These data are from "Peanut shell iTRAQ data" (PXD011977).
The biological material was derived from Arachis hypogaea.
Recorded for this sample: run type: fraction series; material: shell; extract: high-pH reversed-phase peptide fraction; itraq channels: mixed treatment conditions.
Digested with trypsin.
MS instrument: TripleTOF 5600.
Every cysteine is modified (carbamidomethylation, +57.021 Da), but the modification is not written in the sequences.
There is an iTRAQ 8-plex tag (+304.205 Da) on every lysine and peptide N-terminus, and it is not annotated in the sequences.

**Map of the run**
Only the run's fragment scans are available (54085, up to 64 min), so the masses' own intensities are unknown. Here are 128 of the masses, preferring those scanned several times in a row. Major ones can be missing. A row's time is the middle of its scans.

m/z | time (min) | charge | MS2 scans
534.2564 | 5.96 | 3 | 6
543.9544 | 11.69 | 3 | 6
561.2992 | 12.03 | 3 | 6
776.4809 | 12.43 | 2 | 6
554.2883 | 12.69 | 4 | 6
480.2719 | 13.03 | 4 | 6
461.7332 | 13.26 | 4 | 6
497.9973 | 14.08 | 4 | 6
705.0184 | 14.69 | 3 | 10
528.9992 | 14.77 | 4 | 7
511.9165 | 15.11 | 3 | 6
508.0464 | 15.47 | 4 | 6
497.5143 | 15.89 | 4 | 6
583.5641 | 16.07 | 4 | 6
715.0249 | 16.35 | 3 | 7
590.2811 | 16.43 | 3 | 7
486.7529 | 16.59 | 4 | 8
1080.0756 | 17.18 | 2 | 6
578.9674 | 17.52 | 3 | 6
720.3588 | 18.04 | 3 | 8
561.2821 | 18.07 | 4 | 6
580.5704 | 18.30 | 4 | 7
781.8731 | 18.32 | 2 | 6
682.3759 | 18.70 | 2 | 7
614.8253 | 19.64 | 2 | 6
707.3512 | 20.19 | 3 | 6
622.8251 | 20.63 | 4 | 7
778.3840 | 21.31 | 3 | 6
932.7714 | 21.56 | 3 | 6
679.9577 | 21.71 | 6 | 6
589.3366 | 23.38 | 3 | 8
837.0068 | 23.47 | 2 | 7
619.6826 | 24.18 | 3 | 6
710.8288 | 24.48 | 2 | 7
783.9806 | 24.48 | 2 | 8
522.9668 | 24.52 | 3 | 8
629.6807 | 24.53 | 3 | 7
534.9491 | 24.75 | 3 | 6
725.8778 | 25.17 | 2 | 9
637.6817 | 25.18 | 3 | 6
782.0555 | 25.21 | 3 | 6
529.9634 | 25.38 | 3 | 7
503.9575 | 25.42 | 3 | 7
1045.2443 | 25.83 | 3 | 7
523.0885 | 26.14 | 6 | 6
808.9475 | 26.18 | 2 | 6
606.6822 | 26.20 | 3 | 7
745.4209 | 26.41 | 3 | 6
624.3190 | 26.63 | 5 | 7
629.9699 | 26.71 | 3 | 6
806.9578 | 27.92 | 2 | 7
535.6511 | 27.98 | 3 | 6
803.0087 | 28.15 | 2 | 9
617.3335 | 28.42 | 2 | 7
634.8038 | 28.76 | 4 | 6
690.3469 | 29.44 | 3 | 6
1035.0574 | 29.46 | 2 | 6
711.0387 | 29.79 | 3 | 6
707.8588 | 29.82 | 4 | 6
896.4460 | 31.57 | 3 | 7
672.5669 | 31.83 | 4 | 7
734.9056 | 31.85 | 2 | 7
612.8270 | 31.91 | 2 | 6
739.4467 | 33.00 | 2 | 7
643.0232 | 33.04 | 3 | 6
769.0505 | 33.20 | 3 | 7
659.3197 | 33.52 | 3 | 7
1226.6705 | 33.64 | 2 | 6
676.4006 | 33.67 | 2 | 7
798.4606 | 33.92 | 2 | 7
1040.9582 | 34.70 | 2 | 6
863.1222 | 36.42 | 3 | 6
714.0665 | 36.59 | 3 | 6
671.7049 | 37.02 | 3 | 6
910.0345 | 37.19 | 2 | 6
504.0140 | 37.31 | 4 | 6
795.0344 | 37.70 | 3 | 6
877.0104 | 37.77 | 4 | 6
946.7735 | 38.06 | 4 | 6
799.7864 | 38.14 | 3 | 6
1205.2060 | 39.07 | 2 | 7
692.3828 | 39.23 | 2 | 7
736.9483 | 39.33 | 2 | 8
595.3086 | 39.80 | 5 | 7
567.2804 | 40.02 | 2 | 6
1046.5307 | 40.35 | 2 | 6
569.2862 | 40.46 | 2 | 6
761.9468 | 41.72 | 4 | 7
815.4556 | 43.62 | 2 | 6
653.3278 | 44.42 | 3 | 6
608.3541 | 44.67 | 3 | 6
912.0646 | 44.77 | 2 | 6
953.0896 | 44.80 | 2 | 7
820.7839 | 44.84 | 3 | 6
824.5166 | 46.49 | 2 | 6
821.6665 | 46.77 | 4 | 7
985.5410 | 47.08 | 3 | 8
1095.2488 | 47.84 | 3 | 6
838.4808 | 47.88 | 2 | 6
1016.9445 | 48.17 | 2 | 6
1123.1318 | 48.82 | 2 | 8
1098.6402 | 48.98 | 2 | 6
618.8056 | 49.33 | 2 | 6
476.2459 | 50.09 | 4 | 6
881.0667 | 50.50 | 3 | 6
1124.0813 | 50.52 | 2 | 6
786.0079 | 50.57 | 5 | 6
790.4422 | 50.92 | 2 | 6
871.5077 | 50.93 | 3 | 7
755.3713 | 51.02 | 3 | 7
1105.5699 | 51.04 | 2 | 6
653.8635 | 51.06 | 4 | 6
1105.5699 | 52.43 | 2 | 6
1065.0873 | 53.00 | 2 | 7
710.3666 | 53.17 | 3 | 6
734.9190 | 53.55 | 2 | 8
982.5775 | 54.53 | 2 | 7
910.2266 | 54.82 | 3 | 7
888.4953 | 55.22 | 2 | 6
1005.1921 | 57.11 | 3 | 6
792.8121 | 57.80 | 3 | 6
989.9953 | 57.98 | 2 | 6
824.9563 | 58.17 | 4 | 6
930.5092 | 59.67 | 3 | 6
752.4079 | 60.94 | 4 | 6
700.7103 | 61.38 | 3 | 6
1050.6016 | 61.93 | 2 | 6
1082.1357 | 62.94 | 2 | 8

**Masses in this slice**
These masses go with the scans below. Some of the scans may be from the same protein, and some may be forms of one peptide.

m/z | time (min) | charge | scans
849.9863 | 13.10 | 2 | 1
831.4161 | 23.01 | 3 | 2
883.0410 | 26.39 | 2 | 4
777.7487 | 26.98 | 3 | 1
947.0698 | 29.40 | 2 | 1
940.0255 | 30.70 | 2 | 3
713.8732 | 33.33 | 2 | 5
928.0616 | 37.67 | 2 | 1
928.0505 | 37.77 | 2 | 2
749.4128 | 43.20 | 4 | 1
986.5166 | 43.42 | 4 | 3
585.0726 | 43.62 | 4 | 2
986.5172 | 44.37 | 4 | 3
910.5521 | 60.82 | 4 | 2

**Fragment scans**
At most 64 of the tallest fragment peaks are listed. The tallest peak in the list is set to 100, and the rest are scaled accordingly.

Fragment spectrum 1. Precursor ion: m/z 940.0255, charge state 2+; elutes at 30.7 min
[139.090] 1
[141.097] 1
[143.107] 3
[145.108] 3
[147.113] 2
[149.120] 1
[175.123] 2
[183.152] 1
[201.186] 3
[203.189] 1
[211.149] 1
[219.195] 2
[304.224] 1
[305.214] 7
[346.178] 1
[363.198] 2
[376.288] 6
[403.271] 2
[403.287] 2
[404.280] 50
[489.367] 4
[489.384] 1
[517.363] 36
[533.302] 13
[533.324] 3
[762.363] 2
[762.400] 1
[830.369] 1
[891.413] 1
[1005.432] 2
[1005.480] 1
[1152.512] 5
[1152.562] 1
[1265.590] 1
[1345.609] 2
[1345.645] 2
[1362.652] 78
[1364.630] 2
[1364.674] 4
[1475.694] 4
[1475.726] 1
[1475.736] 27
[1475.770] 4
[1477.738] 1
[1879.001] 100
Assignment: VIPIFNENDAVSTR
Match confidence: confident
Protein: Delta-1-pyrroline-5-carboxylate synthase (Ahy_B04g072623, A0A444ZNE3)
Ion assignments: 363.20 y3, 533.30 y5, 762.36 y7, 891.41 y8, 1152.51 y10, 1265.59 y11, 1362.65 y12, 1475.74 y13, 404.28 b1, 517.36 b2, 346.18 y3-NH3, 1345.65 y12-NH3, 376.29 a1, 489.37 a2, 1879.00 prec

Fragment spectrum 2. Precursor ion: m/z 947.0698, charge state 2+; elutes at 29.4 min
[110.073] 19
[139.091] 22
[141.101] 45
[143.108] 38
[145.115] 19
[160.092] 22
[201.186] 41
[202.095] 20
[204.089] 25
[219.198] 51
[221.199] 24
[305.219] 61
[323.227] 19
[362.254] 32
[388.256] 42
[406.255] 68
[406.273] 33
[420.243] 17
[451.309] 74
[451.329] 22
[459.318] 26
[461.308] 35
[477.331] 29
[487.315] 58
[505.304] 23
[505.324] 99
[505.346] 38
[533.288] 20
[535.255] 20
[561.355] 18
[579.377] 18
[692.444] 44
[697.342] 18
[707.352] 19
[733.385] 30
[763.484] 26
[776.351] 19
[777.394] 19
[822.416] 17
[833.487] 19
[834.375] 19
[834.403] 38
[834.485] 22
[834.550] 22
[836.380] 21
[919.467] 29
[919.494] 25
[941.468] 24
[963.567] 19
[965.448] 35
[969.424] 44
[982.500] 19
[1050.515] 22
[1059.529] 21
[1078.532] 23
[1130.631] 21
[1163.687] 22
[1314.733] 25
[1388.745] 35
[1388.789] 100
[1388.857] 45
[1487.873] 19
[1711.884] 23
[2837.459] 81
Assignment: TVPQSIEAALQK
Match confidence: confident
Protein: beta-ketoacyl-[acyl-carrier-protein] synthase III (Ahy_A09g046709, A0A445BQK3)
Ion assignments: 451.31 y1, 579.38 y2, 692.44 y3, 763.48 y4, 834.55 y5, 963.57 y6, 1163.69 y8, 1388.79 y10, 1487.87 y11, 406.26 b1, 505.32 b2, 1130.63 b8, 1314.73 b10, 487.32 b2-H2O, 477.33 a2

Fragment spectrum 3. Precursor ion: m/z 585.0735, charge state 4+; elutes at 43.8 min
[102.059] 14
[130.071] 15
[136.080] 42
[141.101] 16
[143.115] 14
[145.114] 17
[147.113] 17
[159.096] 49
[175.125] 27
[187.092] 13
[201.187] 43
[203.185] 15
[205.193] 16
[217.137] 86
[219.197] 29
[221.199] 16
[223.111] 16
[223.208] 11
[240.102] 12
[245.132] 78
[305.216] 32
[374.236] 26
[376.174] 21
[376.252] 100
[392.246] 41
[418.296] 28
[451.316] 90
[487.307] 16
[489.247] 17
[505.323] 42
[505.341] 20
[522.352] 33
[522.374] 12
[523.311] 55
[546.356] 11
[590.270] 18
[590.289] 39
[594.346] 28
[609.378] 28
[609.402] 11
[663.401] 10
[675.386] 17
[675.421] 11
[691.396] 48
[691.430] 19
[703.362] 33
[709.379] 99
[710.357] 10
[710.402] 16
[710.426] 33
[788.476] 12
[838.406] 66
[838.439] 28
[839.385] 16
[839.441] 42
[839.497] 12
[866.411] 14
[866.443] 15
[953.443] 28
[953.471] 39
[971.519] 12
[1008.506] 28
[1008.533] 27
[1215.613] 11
Assignment: AFADEIGIPFMETSAK isolated at M+2
Match confidence: confident
Protein: Ras-related protein (Ahy_A09g045975, A0A445BNK4)
Ion assignments: 451.32 y1, 522.35 y2, 609.38 y3, 710.43 y4, 376.25 b1, 523.31 b2, 594.35 b3, 709.38 b4, 838.44 b5, 1008.53 b7, 505.32 y2-NH3, 953.47 y6-NH3, 971.52 y15-H2O++, 489.25 internal IPFM, 839.44 b5 M+1

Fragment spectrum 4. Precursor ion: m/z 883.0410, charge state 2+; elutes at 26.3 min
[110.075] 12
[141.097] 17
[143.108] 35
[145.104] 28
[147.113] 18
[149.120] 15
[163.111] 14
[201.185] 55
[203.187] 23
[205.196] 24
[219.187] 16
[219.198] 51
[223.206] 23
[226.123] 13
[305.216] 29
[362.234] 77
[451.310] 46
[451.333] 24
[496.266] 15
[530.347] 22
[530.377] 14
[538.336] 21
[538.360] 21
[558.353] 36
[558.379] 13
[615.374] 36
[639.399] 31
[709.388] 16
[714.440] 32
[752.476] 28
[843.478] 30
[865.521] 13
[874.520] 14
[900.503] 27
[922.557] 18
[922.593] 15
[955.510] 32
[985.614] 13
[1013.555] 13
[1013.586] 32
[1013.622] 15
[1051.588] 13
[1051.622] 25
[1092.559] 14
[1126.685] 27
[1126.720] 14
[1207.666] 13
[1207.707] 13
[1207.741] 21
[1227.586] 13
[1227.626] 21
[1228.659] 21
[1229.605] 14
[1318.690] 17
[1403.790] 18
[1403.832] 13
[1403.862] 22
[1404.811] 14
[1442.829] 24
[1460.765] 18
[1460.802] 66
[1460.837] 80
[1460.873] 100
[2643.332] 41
Assignment: GPVGVEGLLTSK
Match confidence: confident
Protein: Delta-1-pyrroline-5-carboxylate synthase (Ahy_B04g072623, A0A444ZNE3)
Ion assignments: 451.31 y1, 538.34 y2, 639.40 y3, 752.48 y4, 922.59 y6, 1051.62 y7, 1207.71 y9, 1403.83 y11, 362.23 b1, 558.35 b3, 615.37 b4, 714.44 b5, 843.48 b6, 900.50 b7, 1013.59 b8, 1126.69 b9, 530.35 a3, 874.52 prec-NH3++

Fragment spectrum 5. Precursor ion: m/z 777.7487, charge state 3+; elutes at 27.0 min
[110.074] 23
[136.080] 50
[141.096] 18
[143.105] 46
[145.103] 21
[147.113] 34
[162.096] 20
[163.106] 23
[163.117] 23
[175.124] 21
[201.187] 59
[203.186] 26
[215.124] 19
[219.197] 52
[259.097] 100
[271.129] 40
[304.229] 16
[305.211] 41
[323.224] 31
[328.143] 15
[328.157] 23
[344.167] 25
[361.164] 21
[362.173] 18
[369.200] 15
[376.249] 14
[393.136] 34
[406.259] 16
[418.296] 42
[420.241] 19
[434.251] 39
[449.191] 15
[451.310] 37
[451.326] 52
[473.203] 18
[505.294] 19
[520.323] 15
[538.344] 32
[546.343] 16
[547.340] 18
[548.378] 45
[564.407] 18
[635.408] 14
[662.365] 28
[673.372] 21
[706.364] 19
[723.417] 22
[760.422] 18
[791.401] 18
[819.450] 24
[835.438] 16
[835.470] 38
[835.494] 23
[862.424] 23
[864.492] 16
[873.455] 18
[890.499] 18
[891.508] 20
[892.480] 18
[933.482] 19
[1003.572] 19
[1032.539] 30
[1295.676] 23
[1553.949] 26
Assignment: not identified

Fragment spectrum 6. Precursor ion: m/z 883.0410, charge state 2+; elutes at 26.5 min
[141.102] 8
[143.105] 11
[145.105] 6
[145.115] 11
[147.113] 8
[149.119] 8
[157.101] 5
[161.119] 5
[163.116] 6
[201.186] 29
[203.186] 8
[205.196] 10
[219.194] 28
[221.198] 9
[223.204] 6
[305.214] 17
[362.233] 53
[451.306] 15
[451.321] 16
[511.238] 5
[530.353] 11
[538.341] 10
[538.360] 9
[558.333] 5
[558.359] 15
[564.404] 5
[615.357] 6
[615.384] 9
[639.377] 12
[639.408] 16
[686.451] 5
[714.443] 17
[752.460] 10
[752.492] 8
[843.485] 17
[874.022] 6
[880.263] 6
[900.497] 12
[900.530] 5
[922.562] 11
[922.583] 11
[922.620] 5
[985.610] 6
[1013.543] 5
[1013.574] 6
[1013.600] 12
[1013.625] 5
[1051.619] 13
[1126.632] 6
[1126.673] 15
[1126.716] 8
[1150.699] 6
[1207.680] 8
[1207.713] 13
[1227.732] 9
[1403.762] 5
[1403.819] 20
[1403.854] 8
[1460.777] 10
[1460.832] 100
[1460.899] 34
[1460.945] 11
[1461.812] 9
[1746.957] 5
The same precursor as scan 4 and at about the same time. Shared peaks include scan 4's y1, y2, y3, y4, y6, y7, y9 and y11.
Assignment: GPVGVEGLLTSK
Match confidence: confident
Protein: Delta-1-pyrroline-5-carboxylate synthase (Ahy_B04g072623, A0A444ZNE3)
Ion assignments: 451.32 y1, 538.34 y2, 639.41 y3, 752.49 y4, 922.58 y6, 1051.62 y7, 1150.70 y8, 1207.71 y9, 1403.85 y11, 362.23 b1, 558.36 b3, 615.38 b4, 714.44 b5, 843.49 b6, 900.50 b7, 1013.60 b8, 1126.67 b9, 1227.73 b10, 530.35 a3, 686.45 a5, 874.02 prec-H2O++, 305.21 cleaved tag

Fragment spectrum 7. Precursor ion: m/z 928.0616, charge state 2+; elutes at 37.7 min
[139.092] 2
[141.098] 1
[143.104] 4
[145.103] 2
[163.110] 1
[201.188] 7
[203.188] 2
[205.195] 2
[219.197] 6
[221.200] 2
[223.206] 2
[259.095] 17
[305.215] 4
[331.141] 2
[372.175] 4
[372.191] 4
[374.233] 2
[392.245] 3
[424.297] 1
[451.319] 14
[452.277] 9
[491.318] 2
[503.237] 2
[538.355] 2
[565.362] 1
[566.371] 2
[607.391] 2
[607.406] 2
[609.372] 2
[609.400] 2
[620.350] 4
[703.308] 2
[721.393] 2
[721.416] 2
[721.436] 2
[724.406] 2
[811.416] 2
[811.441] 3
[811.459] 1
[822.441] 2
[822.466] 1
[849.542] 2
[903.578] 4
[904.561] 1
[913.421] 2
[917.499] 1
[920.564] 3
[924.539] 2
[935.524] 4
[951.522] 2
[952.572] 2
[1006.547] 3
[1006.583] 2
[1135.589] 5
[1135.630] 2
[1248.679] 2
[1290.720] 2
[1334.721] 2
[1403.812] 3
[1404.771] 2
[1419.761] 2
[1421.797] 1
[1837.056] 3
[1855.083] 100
Assignment: SVETTLAELGVK
Match confidence: confident
Protein: SNU114 homolog (Ahy_A01g001309, A0A445EN56)
Ion assignments: 451.32 y1, 607.41 y3, 849.54 y5, 920.56 y6, 392.25 b1, 491.32 b2, 620.35 b3, 721.39 b4, 822.44 b5, 935.52 b6, 1006.58 b7, 1135.63 b8, 1248.68 b9, 1404.77 b11, 452.28 y6-NH3++, 609.37 y9-H2O++, 1855.08 prec

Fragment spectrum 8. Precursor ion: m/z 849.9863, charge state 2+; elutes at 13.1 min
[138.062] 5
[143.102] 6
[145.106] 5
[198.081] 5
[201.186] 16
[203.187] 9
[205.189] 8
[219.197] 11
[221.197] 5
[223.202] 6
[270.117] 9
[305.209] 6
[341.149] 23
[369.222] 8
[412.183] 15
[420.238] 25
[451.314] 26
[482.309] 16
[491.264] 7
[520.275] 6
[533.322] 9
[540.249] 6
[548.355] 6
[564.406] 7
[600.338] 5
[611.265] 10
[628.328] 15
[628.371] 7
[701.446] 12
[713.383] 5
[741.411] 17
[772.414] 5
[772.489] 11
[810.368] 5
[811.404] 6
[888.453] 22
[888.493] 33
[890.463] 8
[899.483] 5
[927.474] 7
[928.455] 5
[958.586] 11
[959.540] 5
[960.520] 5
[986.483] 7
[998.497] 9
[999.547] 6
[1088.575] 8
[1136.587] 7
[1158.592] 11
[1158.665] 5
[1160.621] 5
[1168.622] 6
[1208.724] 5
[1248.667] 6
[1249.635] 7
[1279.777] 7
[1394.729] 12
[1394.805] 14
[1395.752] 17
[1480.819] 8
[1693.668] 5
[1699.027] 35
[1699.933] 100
Assignment: DAHLWAHIK
Match confidence: confident
Protein: Delta-1-pyrroline-5-carboxylate synthase (Ahy_B04g072623, A0A444ZNE3)
Ion assignments: 451.31 y1, 564.41 y2, 701.45 y3, 772.49 y4, 958.59 y5, 1208.72 y7, 1279.78 y8, 420.24 b1, 491.26 b2, 628.33 b3, 741.41 b4, 1248.67 b8, 600.34 a3, 305.21 cleaved tag

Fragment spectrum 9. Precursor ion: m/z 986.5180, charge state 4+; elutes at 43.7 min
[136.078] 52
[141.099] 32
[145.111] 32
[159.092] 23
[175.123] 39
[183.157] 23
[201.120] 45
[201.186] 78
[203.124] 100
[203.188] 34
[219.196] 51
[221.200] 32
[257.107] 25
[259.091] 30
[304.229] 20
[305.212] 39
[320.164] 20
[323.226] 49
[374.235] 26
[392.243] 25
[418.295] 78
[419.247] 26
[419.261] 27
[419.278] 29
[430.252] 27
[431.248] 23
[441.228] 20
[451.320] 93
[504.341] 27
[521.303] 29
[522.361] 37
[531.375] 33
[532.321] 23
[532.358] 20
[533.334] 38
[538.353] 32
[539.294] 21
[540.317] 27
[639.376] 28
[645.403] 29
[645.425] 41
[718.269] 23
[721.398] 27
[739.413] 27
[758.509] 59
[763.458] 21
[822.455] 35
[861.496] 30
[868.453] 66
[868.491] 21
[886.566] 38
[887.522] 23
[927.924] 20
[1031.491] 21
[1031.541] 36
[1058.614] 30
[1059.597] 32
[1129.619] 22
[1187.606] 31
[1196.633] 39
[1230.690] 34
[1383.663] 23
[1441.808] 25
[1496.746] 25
Assignment: ELSMSIRRTIENNEEAEM[Oxidation]SQVIWNSHSK
Match confidence: doubtful
Other possibilities: ELSM[Oxidation]SIRRTIENNEEAEMSQVIWNSHSK (doubtful)
Protein: Protein FAR1-RELATED SEQUENCE (Ahy_A05g024583, A0A445D6B4), if the peptide is right
Ion assignments (best match): 451.32 y1, 538.35 y2, 639.38 b8++, 159.09 imm(W), 305.21 cleaved tag

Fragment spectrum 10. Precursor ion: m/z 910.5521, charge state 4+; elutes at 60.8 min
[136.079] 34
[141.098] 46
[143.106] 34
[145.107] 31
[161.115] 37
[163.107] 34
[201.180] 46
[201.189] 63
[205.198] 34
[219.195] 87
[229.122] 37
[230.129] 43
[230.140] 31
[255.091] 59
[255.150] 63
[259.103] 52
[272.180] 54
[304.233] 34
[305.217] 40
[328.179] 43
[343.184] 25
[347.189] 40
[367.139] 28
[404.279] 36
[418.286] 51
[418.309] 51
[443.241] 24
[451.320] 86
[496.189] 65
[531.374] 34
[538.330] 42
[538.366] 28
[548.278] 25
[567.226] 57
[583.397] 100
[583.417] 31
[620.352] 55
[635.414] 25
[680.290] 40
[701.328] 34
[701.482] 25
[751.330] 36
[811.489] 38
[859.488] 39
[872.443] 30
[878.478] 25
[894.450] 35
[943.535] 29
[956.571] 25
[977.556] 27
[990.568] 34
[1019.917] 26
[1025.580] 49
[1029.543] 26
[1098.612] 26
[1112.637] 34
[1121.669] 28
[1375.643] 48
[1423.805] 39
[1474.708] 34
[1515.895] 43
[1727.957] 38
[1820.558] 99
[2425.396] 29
Assignment: LIGLVTSREEIPDLLKLDDVIDLVVPR
Match confidence: fairly confident
Protein: Delta-1-pyrroline-5-carboxylate synthase (Ahy_B04g072623, A0A444ZNE3)
Ion assignments: 583.40 y5, 811.49 y7, 1025.58 y9, 956.57 y14++, 418.29 b1, 531.37 b2, 701.48 b4, 1515.90 b11, 1727.96 b13, 977.56 b15++, 943.54 b20+++, 255.15 y2-NH3

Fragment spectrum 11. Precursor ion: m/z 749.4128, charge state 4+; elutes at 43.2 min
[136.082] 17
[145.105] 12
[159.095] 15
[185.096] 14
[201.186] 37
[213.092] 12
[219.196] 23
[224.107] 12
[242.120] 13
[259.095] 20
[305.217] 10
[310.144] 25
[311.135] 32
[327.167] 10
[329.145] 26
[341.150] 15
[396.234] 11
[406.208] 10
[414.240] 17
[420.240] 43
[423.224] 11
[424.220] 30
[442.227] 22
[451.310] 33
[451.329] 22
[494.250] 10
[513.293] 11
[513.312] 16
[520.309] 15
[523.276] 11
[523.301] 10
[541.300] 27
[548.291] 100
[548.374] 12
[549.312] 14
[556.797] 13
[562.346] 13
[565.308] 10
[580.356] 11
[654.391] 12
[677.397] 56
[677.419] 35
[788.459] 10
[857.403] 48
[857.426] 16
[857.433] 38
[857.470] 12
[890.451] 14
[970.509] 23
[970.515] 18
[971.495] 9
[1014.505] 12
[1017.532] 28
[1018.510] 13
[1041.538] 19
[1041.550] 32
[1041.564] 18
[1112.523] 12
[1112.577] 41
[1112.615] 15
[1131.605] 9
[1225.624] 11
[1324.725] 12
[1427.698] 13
Assignment: DQPPDLAALVPSGSIVLPDQPEK
Match confidence: confident
Protein: a variant or close relative of YbaK/aminoacyl-tRNA synthetase-associated domain-containing protein (Ahy_A07g033654, A0A445C9R6)
Ion assignments: 451.31 y1, 580.36 y2, 677.42 y3, 1017.53 y6, 420.24 b1, 548.29 b2, 857.43 b5, 970.52 b6, 1041.55 b7, 1112.58 b8, 1324.73 b10, 562.35 y2-H2O, 788.46 y4-NH3, 1112.62 y7-H2O, 520.31 a2, 329.15 internal PSGS, 442.23 internal PSGSI

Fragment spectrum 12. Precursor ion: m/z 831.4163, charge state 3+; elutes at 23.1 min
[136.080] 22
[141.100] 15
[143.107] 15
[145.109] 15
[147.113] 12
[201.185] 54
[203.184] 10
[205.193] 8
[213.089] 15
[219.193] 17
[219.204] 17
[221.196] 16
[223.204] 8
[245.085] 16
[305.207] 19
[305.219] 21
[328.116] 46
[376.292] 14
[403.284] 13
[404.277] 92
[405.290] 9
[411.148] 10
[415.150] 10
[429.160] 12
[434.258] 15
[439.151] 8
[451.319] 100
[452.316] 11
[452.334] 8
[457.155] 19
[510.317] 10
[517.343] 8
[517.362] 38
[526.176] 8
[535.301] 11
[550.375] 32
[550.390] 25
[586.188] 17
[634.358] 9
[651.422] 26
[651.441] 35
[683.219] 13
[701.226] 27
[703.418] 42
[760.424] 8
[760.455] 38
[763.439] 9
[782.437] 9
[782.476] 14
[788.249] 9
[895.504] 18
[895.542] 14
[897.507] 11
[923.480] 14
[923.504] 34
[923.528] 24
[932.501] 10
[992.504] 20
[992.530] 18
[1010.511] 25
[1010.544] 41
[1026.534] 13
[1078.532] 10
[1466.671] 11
Assignment: VLGEGYSPDDEEDMTVK
Match confidence: confident
Protein: SNU114 homolog (Ahy_A01g001309, A0A445EN56)
Ion assignments: 451.32 y1, 550.39 y2, 651.44 y3, 782.48 y4, 897.51 y5, 1026.53 y6, 404.28 b1, 517.36 b2, 703.42 b4, 760.46 b5, 923.50 b6, 1010.54 b7, 1466.67 b11, 992.53 b7-H2O, 376.29 a1, 457.16 internal PDDE, 701.23 internal PDDEED

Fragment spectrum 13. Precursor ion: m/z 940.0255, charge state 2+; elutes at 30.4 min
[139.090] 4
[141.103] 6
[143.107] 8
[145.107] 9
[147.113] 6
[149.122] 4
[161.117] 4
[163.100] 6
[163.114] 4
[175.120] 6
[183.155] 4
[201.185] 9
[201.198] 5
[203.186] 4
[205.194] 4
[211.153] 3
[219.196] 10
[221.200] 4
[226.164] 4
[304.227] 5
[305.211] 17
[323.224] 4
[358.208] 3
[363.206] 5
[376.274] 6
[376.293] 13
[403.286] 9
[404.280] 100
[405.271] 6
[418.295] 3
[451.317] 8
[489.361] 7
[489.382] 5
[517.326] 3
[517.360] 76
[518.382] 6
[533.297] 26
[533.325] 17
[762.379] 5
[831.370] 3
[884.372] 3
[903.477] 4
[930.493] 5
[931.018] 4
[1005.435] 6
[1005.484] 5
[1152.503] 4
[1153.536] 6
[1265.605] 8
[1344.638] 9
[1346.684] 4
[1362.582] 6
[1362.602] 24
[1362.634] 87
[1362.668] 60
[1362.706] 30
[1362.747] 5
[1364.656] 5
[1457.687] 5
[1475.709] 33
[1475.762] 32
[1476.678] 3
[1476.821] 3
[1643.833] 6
Same precursor as scan 1 and at about the same time. Recurring here: that scan's b1, b2, y5, y7, y11, y12 and y13.
Assignment: VIPIFNENDAVSTR
Match confidence: fairly confident
Protein: Delta-1-pyrroline-5-carboxylate synthase (Ahy_B04g072623, A0A444ZNE3)
Ion assignments: 175.12 y1, 533.30 y5, 762.38 y7, 1265.61 y11, 1362.67 y12, 1475.76 y13, 404.28 b1, 517.36 b2, 1344.64 y12-H2O, 376.29 a1, 489.36 a2, 931.02 prec-H2O++, 305.21 cleaved tag

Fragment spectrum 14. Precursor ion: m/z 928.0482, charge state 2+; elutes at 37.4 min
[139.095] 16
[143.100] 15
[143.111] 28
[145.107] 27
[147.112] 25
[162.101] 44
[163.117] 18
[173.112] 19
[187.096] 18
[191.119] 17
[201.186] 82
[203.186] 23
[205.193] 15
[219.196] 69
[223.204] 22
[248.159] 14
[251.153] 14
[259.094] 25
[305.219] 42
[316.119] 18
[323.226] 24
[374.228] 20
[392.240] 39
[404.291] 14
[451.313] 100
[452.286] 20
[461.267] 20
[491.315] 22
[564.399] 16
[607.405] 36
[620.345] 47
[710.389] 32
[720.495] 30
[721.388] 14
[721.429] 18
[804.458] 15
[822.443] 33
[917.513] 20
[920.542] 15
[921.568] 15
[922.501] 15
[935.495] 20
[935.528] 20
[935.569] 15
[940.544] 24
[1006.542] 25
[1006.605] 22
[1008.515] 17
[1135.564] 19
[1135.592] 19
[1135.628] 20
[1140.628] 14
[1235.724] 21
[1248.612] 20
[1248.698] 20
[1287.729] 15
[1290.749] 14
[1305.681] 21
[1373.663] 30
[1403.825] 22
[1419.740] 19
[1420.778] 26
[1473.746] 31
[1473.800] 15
The same precursor as scan 7 and at about the same time. The peaks in common include that scan's b3, b4, b5, b6, b8, b9, y1 and y3.
Assignment: SVETTLAELGVK
Match confidence: confident
Protein: SNU114 homolog (Ahy_A01g001309, A0A445EN56)
Ion assignments: 451.31 y1, 607.41 y3, 720.50 y4, 1235.72 y9, 392.24 b1, 491.32 b2, 620.35 b3, 721.39 b4, 822.44 b5, 935.53 b6, 1135.63 b8, 1248.70 b9, 917.51 b6-H2O, 1287.73 b10-H2O

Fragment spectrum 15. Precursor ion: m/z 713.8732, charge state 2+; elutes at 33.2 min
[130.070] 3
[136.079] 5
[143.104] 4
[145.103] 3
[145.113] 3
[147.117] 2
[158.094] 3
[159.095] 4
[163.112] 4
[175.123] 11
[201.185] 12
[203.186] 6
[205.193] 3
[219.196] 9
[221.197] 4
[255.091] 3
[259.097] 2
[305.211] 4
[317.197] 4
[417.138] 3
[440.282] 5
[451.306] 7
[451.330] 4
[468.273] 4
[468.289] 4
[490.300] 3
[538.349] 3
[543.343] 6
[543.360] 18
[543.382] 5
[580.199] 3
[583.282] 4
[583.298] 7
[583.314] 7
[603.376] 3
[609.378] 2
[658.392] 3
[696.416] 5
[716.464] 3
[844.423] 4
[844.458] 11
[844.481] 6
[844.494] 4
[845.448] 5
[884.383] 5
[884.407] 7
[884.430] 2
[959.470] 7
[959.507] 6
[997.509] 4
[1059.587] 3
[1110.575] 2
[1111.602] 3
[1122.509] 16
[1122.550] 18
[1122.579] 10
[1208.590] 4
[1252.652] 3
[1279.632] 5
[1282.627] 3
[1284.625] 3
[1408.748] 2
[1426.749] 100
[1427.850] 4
Assignment: YDWDLLAAR
Match confidence: confident
Protein: SNU114 homolog (Ahy_A01g001309, A0A445EN56)
Ion assignments: 317.20 y3, 543.36 y5, 658.39 y6, 844.46 y7, 959.51 y8, 468.27 b1, 583.30 b2, 884.41 b4, 997.51 b5, 1110.58 b6, 1252.65 b8, 158.09 y1-NH3, 440.28 a1, 305.21 cleaved tag

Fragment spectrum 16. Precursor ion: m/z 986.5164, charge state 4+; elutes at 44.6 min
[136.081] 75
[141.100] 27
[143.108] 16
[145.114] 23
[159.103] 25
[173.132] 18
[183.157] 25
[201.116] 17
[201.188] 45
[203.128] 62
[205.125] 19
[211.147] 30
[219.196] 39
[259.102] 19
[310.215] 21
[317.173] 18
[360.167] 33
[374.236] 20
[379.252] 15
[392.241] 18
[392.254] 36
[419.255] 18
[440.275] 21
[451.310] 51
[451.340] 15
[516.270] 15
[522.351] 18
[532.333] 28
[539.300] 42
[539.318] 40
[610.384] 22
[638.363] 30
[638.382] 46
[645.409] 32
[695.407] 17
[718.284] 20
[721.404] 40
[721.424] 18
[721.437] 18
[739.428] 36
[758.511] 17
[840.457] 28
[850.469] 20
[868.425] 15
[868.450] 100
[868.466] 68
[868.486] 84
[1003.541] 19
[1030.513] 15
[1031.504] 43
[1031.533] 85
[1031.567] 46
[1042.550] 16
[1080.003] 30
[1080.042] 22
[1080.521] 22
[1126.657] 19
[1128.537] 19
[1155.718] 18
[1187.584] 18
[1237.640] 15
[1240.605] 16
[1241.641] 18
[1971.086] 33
Assignment: FNNTFVVDEFTVAATIWVDFDDVDSIRAK
Match confidence: tentative
Protein: Uncharacterized protein (Ahy_B09g098447, A0A444XR85), if the peptide is right
Ion assignments: 451.31 y1, 522.35 y2, 1042.55 y15++, 1241.64 b8

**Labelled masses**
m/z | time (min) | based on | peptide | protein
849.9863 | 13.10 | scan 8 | DAHLWAHIK | Delta-1-pyrroline-5-carboxylate synthase (A0A444ZNE3)
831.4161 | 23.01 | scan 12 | VLGEGYSPDDEEDMTVK | SNU114 homolog (A0A445EN56)
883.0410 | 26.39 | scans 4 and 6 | GPVGVEGLLTSK | Delta-1-pyrroline-5-carboxylate synthase (A0A444ZNE3)
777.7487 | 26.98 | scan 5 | no label | -
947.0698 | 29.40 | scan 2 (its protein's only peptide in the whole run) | TVPQSIEAALQK | beta-ketoacyl-[acyl-carrier-protein] synthase III (A0A445BQK3) (rests on one peptide)
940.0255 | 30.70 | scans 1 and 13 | VIPIFNENDAVSTR | Delta-1-pyrroline-5-carboxylate synthase (A0A444ZNE3)
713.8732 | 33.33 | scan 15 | YDWDLLAAR | SNU114 homolog (A0A445EN56)
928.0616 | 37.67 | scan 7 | SVETTLAELGVK | SNU114 homolog (A0A445EN56)
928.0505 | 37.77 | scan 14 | SVETTLAELGVK | SNU114 homolog (A0A445EN56)
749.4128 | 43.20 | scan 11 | DQPPDLAALVPSGSIVLPDQPEK | a variant or close relative of YbaK/aminoacyl-tRNA synthetase-associated domain-containing protein (A0A445C9R6)
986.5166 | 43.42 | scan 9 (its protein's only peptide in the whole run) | ELSMSIRRTIENNEEAEM[Oxidation]SQVIWNSHSK (only a guess) | Protein FAR1-RELATED SEQUENCE (A0A445D6B4), if the peptide is right (rests on one peptide)
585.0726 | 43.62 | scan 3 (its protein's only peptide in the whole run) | AFADEIGIPFMETSAK isolated at M+2 | Ras-related protein (A0A445BNK4) (rests on one peptide)
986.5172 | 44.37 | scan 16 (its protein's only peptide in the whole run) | FNNTFVVDEFTVAATIWVDFDDVDSIRAK (uncertain) | Uncharacterized protein (A0A444XR85), if the peptide is right (rests on one peptide)
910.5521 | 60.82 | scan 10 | LIGLVTSREEIPDLLKLDDVIDLVVPR | Delta-1-pyrroline-5-carboxylate synthase (A0A444ZNE3)

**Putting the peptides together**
- Scans 1, 4, 6, 8, 10 and 13: 4 peptides of Delta-1-pyrroline-5-carboxylate synthase (Ahy_B04g072623, A0A444ZNE3). These scans cover residues 187-200, 321-329, 502-528 and 717-728 of its 755 residues.
- Scans 7, 12, 14 and 15: 3 peptides of SNU114 homolog (Ahy_A01g001309, A0A445EN56). These scans cover residues 415-426, 533-549 and 746-754 of its 997 residues.